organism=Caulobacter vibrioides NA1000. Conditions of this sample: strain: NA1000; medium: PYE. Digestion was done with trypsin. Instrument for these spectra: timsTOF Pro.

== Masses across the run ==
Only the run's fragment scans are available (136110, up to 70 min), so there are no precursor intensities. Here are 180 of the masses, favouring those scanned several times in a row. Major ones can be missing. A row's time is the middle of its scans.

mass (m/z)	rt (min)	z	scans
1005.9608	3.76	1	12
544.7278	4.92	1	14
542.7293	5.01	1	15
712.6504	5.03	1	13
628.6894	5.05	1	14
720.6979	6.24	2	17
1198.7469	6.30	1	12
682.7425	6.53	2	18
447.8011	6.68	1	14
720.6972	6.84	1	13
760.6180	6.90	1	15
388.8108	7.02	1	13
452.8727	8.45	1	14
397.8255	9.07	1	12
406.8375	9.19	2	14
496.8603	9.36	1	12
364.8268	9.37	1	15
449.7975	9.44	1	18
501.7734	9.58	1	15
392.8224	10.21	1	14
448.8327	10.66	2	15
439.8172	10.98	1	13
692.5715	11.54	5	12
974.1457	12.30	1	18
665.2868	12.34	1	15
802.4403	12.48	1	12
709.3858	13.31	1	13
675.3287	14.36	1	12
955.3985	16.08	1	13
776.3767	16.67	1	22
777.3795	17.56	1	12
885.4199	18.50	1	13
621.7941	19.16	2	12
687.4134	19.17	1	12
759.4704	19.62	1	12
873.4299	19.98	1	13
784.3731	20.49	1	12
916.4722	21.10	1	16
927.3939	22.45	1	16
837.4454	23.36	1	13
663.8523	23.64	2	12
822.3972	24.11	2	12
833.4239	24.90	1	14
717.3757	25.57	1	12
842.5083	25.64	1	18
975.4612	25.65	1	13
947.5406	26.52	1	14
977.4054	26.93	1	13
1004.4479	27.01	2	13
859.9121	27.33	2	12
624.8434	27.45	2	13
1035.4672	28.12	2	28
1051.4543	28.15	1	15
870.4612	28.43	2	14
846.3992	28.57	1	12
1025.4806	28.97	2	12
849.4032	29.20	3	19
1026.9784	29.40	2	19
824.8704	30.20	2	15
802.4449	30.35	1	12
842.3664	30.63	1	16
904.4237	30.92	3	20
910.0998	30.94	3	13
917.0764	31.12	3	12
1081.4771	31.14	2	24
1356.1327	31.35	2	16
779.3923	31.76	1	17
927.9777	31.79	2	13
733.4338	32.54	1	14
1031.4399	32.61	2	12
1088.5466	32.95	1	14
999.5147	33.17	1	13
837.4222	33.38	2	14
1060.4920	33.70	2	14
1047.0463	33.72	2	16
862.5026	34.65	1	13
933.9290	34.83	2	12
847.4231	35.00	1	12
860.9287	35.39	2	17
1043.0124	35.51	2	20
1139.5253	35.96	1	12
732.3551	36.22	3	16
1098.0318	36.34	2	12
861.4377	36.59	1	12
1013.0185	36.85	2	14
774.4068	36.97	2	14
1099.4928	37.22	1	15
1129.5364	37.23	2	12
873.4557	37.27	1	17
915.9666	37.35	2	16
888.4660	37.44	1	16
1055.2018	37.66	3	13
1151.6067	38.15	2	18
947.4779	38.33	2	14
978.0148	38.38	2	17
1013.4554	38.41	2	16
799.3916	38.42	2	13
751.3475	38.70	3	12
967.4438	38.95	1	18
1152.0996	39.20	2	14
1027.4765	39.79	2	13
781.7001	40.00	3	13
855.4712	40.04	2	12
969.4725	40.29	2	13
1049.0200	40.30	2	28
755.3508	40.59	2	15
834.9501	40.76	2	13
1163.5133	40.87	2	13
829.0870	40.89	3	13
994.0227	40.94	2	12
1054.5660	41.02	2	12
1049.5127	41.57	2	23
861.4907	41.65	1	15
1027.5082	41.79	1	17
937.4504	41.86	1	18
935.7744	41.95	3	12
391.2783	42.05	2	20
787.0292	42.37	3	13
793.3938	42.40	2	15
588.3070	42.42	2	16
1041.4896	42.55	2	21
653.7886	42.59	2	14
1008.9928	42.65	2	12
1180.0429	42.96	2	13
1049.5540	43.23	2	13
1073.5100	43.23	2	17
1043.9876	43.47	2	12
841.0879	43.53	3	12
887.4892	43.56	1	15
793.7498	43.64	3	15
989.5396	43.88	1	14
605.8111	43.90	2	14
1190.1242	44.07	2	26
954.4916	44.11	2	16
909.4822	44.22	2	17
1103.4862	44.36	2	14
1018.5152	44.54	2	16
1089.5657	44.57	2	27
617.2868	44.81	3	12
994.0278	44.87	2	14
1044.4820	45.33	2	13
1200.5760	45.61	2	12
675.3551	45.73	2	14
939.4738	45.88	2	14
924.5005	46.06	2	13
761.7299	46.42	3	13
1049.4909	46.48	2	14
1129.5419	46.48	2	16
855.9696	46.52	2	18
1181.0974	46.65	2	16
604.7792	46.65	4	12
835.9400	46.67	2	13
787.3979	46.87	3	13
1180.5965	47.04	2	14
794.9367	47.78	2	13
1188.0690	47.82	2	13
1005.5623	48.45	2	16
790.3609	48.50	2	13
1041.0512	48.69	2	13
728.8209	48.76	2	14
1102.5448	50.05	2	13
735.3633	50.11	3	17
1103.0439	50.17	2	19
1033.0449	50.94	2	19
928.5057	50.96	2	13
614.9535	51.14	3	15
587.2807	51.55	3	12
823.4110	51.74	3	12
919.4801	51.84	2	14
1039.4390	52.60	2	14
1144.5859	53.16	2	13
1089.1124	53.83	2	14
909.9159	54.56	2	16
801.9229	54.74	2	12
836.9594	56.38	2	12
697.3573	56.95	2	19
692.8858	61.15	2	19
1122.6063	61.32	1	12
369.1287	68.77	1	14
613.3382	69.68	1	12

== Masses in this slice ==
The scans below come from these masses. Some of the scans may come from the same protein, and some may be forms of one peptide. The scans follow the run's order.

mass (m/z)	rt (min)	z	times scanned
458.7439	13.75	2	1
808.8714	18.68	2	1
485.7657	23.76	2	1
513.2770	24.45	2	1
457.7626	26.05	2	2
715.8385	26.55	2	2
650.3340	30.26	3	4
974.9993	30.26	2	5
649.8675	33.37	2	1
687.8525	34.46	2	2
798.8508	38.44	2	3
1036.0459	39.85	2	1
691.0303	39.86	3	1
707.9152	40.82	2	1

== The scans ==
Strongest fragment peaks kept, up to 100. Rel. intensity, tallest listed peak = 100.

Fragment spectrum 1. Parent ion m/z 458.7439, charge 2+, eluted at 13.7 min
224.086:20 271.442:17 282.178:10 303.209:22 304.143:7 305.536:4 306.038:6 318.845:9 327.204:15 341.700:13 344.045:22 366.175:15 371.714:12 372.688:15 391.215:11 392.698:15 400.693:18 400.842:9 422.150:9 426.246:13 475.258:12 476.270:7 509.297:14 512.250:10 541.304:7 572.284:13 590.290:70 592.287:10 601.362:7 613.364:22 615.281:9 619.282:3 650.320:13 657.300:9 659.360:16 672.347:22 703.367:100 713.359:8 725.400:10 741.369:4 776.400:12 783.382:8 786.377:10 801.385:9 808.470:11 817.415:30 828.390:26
Peaks accounted for: 303.209 -> y2, 327.204 -> b3, 400.693 -> y7-NH3++, 475.258 -> y4, 572.284 -> y5-H2O, 590.290 -> y5, 703.367 -> y6, 817.415 -> y7
Proposed sequence: VNIDGDKR
Estimated confidence: 0.98
Other possibilities: n/a

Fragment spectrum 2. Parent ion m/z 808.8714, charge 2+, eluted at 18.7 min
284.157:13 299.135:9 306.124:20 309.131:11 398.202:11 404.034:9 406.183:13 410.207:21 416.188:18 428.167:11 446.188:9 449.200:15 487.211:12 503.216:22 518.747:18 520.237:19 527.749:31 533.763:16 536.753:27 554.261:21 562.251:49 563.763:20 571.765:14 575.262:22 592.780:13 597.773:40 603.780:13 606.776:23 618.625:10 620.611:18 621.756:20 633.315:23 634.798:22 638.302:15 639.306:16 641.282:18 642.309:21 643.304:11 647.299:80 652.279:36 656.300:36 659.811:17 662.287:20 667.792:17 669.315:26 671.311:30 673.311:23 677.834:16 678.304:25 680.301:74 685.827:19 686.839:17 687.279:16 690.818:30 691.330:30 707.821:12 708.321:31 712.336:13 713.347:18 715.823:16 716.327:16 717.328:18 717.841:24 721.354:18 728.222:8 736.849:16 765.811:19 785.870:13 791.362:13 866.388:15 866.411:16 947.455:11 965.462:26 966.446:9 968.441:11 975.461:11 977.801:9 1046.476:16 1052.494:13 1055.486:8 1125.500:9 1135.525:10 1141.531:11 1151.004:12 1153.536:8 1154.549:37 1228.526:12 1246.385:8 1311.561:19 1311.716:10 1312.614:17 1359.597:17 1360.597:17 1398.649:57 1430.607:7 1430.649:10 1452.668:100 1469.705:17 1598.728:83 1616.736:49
Peaks accounted for: 306.124 -> y3, 446.188 -> y5-H2O, 642.309 -> b7, 647.299 -> b14-H2O++, 652.279 -> y7, 656.300 -> b14++, 671.311 -> y14-H2O++, 680.301 -> y14++, 690.818 -> b15-H2O++, 715.823 -> y15++, 716.327 -> y15++ isotope, 866.411 -> b9, 947.455 -> b10-H2O, 965.462 -> b10, 1046.476 -> y11, 1052.494 -> b11, 1135.525 -> b12-H2O, 1153.536 -> b12, 1359.597 -> y14, 1360.597 -> y14 isotope, 1398.649 -> b15, 1430.649 -> y15, 1469.705 -> b16, 1616.736 -> prec
Proposed sequence: SVAPDTAHSVSTSASAE
Estimated confidence: 0.99
Other possibilities: n/a

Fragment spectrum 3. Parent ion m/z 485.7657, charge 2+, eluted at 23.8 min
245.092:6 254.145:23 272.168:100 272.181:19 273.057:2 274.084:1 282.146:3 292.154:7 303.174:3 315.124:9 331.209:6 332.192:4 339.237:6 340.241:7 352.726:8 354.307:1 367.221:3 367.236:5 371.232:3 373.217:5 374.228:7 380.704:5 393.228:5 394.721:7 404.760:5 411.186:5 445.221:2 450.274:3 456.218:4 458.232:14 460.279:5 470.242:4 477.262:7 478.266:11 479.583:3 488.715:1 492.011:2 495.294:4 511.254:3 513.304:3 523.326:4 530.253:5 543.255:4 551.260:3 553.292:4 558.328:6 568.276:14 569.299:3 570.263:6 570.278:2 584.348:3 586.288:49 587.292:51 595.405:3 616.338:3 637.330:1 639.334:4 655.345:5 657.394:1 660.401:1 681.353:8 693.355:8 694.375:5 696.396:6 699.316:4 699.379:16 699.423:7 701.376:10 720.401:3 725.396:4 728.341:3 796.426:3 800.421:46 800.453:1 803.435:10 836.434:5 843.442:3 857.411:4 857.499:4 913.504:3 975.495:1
Peaks accounted for: 254.145 -> b3-H2O, 272.168 -> y2, 367.236 -> b4-H2O, 458.232 -> y4, 477.262 -> prec-NH3++, 495.294 -> b5-H2O, 513.304 -> b5, 568.276 -> y5-H2O, 584.348 -> b6, 586.288 -> y5, 681.353 -> b7-H2O, 699.379 -> b7, 796.426 -> b8, 800.421 -> y7, 913.504 -> y8
Proposed sequence: GLTIQADPR
Estimated confidence: 0.99
Other possibilities: n/a

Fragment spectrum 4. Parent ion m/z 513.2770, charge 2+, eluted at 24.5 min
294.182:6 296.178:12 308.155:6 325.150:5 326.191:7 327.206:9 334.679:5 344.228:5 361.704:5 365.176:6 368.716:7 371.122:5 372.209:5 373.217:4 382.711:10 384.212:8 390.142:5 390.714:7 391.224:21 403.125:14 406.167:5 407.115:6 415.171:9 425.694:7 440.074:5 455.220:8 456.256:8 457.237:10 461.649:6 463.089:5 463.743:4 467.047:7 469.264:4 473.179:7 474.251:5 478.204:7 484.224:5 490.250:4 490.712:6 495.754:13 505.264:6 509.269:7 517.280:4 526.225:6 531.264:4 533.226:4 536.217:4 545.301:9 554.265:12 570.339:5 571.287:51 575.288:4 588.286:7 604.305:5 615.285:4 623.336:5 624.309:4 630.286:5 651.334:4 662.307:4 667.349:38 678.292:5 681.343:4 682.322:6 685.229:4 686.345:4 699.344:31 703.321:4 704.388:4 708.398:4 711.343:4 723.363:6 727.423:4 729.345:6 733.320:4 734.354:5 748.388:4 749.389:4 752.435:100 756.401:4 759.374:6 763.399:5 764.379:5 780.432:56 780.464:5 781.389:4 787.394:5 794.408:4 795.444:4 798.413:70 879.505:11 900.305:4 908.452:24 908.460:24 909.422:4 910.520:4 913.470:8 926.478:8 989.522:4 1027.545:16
Peaks accounted for: 294.182 -> y2, 327.206 -> b3, 455.220 -> y8-NH3++, 457.237 -> y3, 463.743 -> y8++, 554.265 -> y5-NH3, 571.287 -> y5, 682.322 -> y6-NH3, 699.344 -> y6, 781.389 -> y7-NH3, 798.413 -> y7, 926.478 -> y8
Proposed sequence: VQVQGGYFK
Estimated confidence: 0.99
Other possibilities: n/a

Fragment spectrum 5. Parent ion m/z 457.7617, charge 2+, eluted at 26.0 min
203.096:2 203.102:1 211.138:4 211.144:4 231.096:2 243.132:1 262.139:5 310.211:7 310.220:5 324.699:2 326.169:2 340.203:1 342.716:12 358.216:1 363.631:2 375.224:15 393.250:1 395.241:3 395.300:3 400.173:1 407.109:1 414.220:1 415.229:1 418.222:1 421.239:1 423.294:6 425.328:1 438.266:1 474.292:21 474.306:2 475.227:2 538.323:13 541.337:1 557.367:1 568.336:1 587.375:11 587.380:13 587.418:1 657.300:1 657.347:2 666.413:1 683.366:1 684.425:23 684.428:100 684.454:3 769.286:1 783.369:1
Peaks accounted for: 203.102 -> a2, 211.144 -> internal-PL, 231.096 -> b2, 262.139 -> y2, 310.211 -> internal-PLV, 342.716 -> y6++, 375.224 -> y3, 423.294 -> internal-PLVL, 474.292 -> y4, 538.323 -> internal-PLVLD, 587.375 -> y5, 666.413 -> y6-H2O, 684.428 -> y6
Proposed sequence: TEPLVLDK
Estimated confidence: 0.99
Other possibilities: n/a

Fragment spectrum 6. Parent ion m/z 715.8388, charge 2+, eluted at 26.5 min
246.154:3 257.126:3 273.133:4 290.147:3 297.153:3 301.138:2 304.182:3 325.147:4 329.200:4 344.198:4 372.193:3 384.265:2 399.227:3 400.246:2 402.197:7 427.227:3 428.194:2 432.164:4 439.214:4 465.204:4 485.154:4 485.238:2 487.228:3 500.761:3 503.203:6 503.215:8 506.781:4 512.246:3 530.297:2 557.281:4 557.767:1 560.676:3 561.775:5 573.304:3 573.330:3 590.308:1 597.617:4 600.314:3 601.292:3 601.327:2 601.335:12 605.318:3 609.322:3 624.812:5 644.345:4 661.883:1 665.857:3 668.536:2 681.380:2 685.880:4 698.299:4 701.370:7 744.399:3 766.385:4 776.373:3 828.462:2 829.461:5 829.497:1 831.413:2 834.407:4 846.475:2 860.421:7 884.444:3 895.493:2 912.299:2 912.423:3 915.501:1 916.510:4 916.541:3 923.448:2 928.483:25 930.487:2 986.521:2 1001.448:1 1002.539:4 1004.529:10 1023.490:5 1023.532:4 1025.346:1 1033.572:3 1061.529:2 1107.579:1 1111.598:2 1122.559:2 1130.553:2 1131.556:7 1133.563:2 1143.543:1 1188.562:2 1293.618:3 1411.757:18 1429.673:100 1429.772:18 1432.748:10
Peaks accounted for: 290.147 -> y2, 372.193 -> y3-NH3, 432.164 -> b3, 503.203 -> b4, 573.330 -> y5, 831.413 -> y7, 928.483 -> y8, 1293.618 -> y11
Proposed sequence: HFM[+15.9949]APEEALVDR
Estimated confidence: 0.30
Other possibilities: HYMAPEEALVDR (0.25)
The fragments do not clearly separate these candidates.

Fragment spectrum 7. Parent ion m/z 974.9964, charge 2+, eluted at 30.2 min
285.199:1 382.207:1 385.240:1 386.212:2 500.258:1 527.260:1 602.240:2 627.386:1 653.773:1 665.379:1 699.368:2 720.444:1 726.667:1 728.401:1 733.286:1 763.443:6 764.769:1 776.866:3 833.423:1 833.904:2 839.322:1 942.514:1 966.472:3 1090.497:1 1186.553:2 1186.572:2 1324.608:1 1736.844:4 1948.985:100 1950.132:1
Peaks accounted for: 386.212 -> y3, 500.258 -> y4, 763.443 -> b7, 776.866 -> y13++, 966.472 -> prec-NH3++, 1186.553 -> y10, 1736.844 -> y15, 1948.985 -> prec
Proposed sequence: VIALTQHPDFEPTNPNR
Estimated confidence: 0.90
Other possibilities: n/a

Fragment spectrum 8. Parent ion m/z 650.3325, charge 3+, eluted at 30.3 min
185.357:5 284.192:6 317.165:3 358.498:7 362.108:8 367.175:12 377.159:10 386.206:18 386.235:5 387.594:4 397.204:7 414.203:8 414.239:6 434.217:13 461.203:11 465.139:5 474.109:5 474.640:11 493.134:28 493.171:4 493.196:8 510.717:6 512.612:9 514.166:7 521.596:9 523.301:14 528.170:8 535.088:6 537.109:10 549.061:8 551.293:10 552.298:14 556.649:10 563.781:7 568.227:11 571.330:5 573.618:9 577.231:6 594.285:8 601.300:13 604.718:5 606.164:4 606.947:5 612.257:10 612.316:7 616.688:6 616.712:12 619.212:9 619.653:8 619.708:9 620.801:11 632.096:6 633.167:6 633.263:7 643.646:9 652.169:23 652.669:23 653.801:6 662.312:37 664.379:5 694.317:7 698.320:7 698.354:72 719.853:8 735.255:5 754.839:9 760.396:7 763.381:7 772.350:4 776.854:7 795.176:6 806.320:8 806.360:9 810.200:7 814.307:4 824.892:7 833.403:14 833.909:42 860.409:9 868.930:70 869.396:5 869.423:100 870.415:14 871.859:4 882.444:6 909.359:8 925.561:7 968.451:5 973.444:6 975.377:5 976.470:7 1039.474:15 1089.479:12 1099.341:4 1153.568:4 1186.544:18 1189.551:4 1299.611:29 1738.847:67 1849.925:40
Peaks accounted for: 284.192 -> b3, 414.203 -> y7++, 601.300 -> y5, 653.801 -> y11-NH3++, 662.312 -> y11++, 698.354 -> y6, 776.854 -> y13++, 824.892 -> y14-NH3++, 833.403 -> y14++, 860.409 -> y15-NH3++, 868.930 -> y15++, 1089.479 -> y9, 1186.544 -> y10, 1849.925 -> y16
Proposed sequence: VIALTQHPDFEPTNPNR
Estimated confidence: 0.99
Other possibilities: n/a

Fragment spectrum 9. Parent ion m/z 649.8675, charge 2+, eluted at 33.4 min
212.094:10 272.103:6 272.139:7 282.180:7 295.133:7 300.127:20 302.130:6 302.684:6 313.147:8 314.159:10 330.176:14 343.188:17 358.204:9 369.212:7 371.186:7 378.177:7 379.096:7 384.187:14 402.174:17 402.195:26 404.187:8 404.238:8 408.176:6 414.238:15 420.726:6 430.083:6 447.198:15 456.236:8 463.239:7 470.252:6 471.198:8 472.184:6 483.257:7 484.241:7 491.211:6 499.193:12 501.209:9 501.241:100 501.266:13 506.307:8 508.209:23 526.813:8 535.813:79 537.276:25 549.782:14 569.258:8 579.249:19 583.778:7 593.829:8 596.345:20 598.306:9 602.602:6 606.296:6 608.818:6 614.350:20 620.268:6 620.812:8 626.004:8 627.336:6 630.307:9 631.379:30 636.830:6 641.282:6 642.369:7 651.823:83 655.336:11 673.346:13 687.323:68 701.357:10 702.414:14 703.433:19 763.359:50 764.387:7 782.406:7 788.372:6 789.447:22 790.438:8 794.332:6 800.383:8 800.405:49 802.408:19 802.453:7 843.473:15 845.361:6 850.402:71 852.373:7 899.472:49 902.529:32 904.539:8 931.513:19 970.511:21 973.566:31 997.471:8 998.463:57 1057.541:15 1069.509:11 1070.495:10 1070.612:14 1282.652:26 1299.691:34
Peaks accounted for: 526.813 -> y12-H2O++, 535.813 -> y12++, 614.350 -> y7-NH3, 631.379 -> y7, 702.414 -> y8, 789.447 -> y9, 902.529 -> y10, 973.566 -> y11, 1070.612 -> y12
Proposed sequence: IDPALSAASGGLVK
Estimated confidence: 0.90
Other possibilities: n/a

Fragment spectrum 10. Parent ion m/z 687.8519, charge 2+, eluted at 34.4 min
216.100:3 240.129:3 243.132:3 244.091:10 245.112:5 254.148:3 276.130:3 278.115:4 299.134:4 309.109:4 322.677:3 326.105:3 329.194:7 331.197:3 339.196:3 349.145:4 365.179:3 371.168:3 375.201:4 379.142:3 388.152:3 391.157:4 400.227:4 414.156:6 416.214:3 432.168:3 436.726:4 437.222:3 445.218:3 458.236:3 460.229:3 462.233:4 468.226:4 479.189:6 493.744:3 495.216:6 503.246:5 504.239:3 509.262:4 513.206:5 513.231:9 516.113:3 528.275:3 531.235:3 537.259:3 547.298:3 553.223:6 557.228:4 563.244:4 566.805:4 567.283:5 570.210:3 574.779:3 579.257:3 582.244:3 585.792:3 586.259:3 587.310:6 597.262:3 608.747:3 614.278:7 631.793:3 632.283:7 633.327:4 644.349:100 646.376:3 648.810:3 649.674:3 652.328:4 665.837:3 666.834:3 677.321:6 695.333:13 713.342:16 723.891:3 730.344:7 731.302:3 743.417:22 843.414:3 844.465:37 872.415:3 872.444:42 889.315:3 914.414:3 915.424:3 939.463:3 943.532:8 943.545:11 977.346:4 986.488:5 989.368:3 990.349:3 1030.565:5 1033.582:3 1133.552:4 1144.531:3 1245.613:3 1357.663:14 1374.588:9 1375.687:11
Peaks accounted for: 216.100 -> a3, 244.091 -> b3, 329.194 -> y3, 400.227 -> y4, 414.156 -> b5-H2O, 432.168 -> b5, 503.246 -> a6, 513.231 -> b6-H2O, 531.235 -> b6, 547.298 -> y5, 614.278 -> b7-H2O, 632.283 -> b7, 644.349 -> y6, 713.342 -> b8-H2O, 743.417 -> y7, 844.465 -> y8, 943.532 -> y9, 1030.565 -> y10
Proposed sequence: DAGTSVTVPFAPGR
Estimated confidence: 0.99
Other possibilities: n/a

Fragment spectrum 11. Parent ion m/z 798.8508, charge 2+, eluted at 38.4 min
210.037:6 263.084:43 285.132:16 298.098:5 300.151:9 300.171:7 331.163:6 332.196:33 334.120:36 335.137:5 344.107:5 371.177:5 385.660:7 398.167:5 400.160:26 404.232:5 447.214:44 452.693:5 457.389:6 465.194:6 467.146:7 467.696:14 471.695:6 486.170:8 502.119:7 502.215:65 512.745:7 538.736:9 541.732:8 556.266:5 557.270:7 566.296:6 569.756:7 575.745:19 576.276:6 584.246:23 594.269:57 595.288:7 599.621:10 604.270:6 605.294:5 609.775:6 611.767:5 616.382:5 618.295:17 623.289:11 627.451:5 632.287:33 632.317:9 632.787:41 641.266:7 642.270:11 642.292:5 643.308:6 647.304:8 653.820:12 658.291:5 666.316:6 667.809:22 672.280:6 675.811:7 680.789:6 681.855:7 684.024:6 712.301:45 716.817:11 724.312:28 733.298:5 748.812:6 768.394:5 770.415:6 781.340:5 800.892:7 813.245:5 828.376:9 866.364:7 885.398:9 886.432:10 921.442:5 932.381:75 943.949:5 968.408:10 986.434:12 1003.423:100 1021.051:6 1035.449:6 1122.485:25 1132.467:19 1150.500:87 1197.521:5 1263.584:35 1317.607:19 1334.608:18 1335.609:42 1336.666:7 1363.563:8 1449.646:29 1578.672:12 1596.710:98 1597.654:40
Peaks accounted for: 263.084 -> y2, 285.132 -> b2, 332.196 -> internal-AFL, 334.120 -> y3, 400.160 -> b3, 447.214 -> y4, 502.215 -> b10++, 575.745 -> b11++, 576.276 -> y5-H2O, 584.246 -> b5, 594.269 -> y5, 623.289 -> b12-H2O++, 632.287 -> b12++, 632.787 -> b12++ isotope, 641.266 -> b6, 647.304 -> y6-H2O, 667.809 -> b13++, 712.301 -> b7, 828.376 -> y7, 885.398 -> y8, 932.381 -> b9, 1003.423 -> b10, 1132.467 -> b11-H2O, 1150.500 -> b11, 1197.521 -> y12, 1263.584 -> b12, 1334.608 -> b13, 1449.646 -> b14
Proposed sequence: FHDPSGAGYAFLADE
Estimated confidence: 0.99
Other possibilities: n/a

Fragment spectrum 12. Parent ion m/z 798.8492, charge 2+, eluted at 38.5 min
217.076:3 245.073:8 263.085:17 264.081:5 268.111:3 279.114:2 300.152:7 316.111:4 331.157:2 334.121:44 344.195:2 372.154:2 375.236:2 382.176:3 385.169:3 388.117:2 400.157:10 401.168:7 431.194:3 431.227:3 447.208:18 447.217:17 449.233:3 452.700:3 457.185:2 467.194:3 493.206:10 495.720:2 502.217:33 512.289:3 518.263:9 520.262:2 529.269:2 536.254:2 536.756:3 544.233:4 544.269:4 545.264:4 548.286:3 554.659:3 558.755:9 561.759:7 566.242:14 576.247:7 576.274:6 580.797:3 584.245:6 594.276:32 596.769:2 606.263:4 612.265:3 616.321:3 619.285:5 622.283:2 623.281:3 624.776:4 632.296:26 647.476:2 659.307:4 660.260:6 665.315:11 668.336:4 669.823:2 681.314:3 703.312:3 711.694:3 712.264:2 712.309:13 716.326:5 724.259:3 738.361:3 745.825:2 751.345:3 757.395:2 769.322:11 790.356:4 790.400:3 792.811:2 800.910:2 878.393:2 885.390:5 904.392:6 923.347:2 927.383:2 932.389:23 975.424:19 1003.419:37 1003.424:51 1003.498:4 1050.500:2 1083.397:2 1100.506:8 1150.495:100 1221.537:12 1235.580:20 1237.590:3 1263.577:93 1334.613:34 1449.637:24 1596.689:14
The same precursor as scan 11 and at about the same time. Recurring here: scan 11's b12++, b13, b14, y2, y3, y4, y5 and y8.
Peaks accounted for: 245.073 -> y2-H2O, 263.085 -> y2, 300.152 -> internal-LAD, 316.111 -> y3-H2O, 334.121 -> y3, 382.176 -> internal-YAF, 385.169 -> b8++, 400.157 -> b3, 447.208 -> y4, 493.206 -> b10-H2O++, 502.217 -> b10++, 566.242 -> b5-H2O, 576.274 -> y5-H2O, 584.245 -> b5, 594.276 -> y5, 623.281 -> b12-H2O++, 632.296 -> b12++, 665.315 -> y6, 712.309 -> b7, 716.326 -> b14-H2O++, 769.322 -> b8, 885.390 -> y8, 904.392 -> a9, 932.389 -> b9, 975.424 -> a10, 1003.424 -> b10, 1100.506 -> y11, 1150.495 -> b11, 1235.580 -> a12, 1263.577 -> b12, 1334.613 -> b13, 1449.637 -> b14, 1596.689 -> prec
Proposed sequence: FHDPSGAGYAFLADE
Estimated confidence: 0.99
Other possibilities: n/a

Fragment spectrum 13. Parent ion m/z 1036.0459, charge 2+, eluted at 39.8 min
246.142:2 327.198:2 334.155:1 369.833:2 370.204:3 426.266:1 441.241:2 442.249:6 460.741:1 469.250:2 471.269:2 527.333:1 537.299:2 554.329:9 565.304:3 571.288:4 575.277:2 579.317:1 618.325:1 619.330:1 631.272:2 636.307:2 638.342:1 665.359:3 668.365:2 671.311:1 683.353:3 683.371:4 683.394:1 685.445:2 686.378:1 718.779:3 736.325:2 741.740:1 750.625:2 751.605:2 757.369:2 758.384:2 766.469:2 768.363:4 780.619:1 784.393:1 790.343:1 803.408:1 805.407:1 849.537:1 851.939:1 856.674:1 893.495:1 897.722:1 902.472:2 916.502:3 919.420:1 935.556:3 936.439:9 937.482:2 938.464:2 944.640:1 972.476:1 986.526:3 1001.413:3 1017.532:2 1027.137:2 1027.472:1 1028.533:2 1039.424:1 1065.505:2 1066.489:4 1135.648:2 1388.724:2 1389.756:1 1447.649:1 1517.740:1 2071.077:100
Peaks accounted for: 370.204 -> b4, 441.241 -> b5, 469.250 -> y4, 537.299 -> b6-NH3, 554.329 -> b6, 665.359 -> b7-H2O, 671.311 -> y6, 683.371 -> b7, 768.363 -> y7, 893.495 -> b9, 919.420 -> y9-NH3, 936.439 -> y9, 1065.505 -> y10, 1135.648 -> b11, 1388.724 -> y13, 1517.740 -> y14, 2071.077 -> prec
Proposed sequence: AINAALEPLLEPAPSDGHQK
Estimated confidence: 0.99
Other possibilities: n/a

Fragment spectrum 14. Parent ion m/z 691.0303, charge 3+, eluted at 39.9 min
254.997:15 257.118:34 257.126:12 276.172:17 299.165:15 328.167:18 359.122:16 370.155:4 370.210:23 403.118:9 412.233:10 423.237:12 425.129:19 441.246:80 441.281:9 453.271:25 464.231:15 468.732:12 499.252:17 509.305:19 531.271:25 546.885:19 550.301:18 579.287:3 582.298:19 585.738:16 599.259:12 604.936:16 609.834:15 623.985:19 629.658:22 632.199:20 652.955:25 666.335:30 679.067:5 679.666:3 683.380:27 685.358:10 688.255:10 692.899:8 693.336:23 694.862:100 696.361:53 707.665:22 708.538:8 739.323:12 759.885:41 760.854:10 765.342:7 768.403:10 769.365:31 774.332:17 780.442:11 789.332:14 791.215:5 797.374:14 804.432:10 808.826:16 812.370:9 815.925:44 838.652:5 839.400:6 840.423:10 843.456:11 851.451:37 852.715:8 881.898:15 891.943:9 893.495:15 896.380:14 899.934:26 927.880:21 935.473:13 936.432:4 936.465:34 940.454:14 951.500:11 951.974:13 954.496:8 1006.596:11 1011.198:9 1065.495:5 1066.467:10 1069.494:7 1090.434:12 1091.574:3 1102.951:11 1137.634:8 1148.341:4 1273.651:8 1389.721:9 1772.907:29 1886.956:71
The same neutral mass as scan 13, in a different charge state and at about the same time. The peaks in common include that scan's b4, b5, b7, b9 and y10.
Peaks accounted for: 257.126 -> internal-NAA, 370.210 -> b4, 412.233 -> y3, 423.237 -> b5-H2O, 441.246 -> b5, 453.271 -> internal-LEPL, 468.732 -> y9++, 629.658 -> y18+++, 666.335 -> b7-NH3, 683.380 -> b7, 685.358 -> prec-NH3+++, 694.862 -> y13++, 815.925 -> y15++, 839.400 -> y8, 851.451 -> y16++, 893.495 -> b9, 935.473 -> y18-NH3++, 936.465 -> y9, 954.496 -> b19-NH3++, 1006.596 -> b10, 1065.495 -> y10, 1273.651 -> y12-H2O, 1772.907 -> y17, 1886.956 -> y18
Proposed sequence: AINAALEPLLEPAPSDGHQK
Estimated confidence: 0.99
Other possibilities: n/a

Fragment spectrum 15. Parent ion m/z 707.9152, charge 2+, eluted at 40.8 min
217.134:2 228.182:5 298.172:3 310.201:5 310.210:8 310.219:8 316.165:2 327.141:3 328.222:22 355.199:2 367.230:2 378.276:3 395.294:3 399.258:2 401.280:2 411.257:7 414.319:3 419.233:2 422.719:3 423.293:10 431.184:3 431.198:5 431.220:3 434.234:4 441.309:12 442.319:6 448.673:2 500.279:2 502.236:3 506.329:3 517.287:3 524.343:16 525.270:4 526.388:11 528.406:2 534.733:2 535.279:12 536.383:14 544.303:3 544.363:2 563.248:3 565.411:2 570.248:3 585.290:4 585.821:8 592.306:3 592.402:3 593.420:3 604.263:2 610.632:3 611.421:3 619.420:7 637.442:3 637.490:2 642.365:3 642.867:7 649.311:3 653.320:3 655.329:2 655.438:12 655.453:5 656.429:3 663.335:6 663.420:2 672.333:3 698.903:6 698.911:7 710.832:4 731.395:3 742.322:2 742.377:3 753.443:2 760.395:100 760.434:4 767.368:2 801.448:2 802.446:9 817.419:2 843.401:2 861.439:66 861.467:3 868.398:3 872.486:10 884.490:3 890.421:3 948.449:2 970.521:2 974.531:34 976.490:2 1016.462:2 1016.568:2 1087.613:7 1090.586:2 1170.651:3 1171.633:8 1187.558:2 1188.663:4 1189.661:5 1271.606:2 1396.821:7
Peaks accounted for: 310.210 -> b3-H2O, 328.222 -> b3, 422.719 -> y8-NH3++, 423.293 -> b4-H2O, 431.220 -> y8++, 434.234 -> y4, 441.309 -> b4, 535.279 -> y5, 536.383 -> b5-H2O, 544.303 -> y10++, 585.821 -> y11-H2O++, 642.365 -> y12-H2O++, 642.867 -> y12-NH3++, 655.438 -> b6, 663.335 -> y6, 698.911 -> prec-H2O++, 742.377 -> y7-H2O, 760.395 -> y7, 861.439 -> y8, 974.531 -> y9, 1087.613 -> y10, 1170.651 -> y11-H2O, 1171.633 -> y11-NH3, 1188.663 -> y11, 1189.661 -> y11 isotope
Proposed sequence: LLTLLTPQTASTR
Estimated confidence: 0.99
Other possibilities: n/a

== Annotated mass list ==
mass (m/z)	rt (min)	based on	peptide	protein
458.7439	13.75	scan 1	VNIDGDKR	TonB-dependent outer membrane receptor (A0A0H3C874)
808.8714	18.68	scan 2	SVAPDTAHSVSTSASAE	TonB-dependent outer membrane receptor (A0A0H3C874)
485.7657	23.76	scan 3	GLTIQADPR	TonB-dependent outer membrane receptor (A0A0H3C874)
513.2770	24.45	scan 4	VQVQGGYFK	TonB-dependent outer membrane receptor (A0A0H3C874)
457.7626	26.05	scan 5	TEPLVLDK	pepN
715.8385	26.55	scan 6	HFM[+15.9949]APEEALVDR (only a guess)	-
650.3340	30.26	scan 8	VIALTQHPDFEPTNPNR	pepN
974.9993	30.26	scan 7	VIALTQHPDFEPTNPNR	pepN
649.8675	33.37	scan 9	IDPALSAASGGLVK	TonB-dependent outer membrane receptor (A0A0H3C874)
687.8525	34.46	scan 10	DAGTSVTVPFAPGR	katG
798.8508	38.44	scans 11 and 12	FHDPSGAGYAFLADE	pepN
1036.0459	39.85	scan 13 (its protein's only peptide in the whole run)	AINAALEPLLEPAPSDGHQK	PadR-family transcriptional regulator (A0A0H3CBB0) (rests on one peptide)
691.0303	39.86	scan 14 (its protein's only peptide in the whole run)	AINAALEPLLEPAPSDGHQK	PadR-family transcriptional regulator (A0A0H3CBB0) (rests on one peptide)
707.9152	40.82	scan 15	LLTLLTPQTASTR	TonB-dependent outer membrane receptor (A0A0H3C874)

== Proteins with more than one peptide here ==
- Scans 1, 2, 3, 4, 9 and 15: 6 peptides of TonB-dependent outer membrane receptor (CCNA_02106, A0A0H3C874). These scans cover residues 53-61, 90-102, 192-199, 242-255, 435-451 and 803-811 of its 919 residues.
- Scans 5, 7, 8, 11 and 12: 3 peptides of Aminopeptidase N (pepN, P37893). These scans cover residues 734-741, 758-774 and 790-804 of its 863 residues.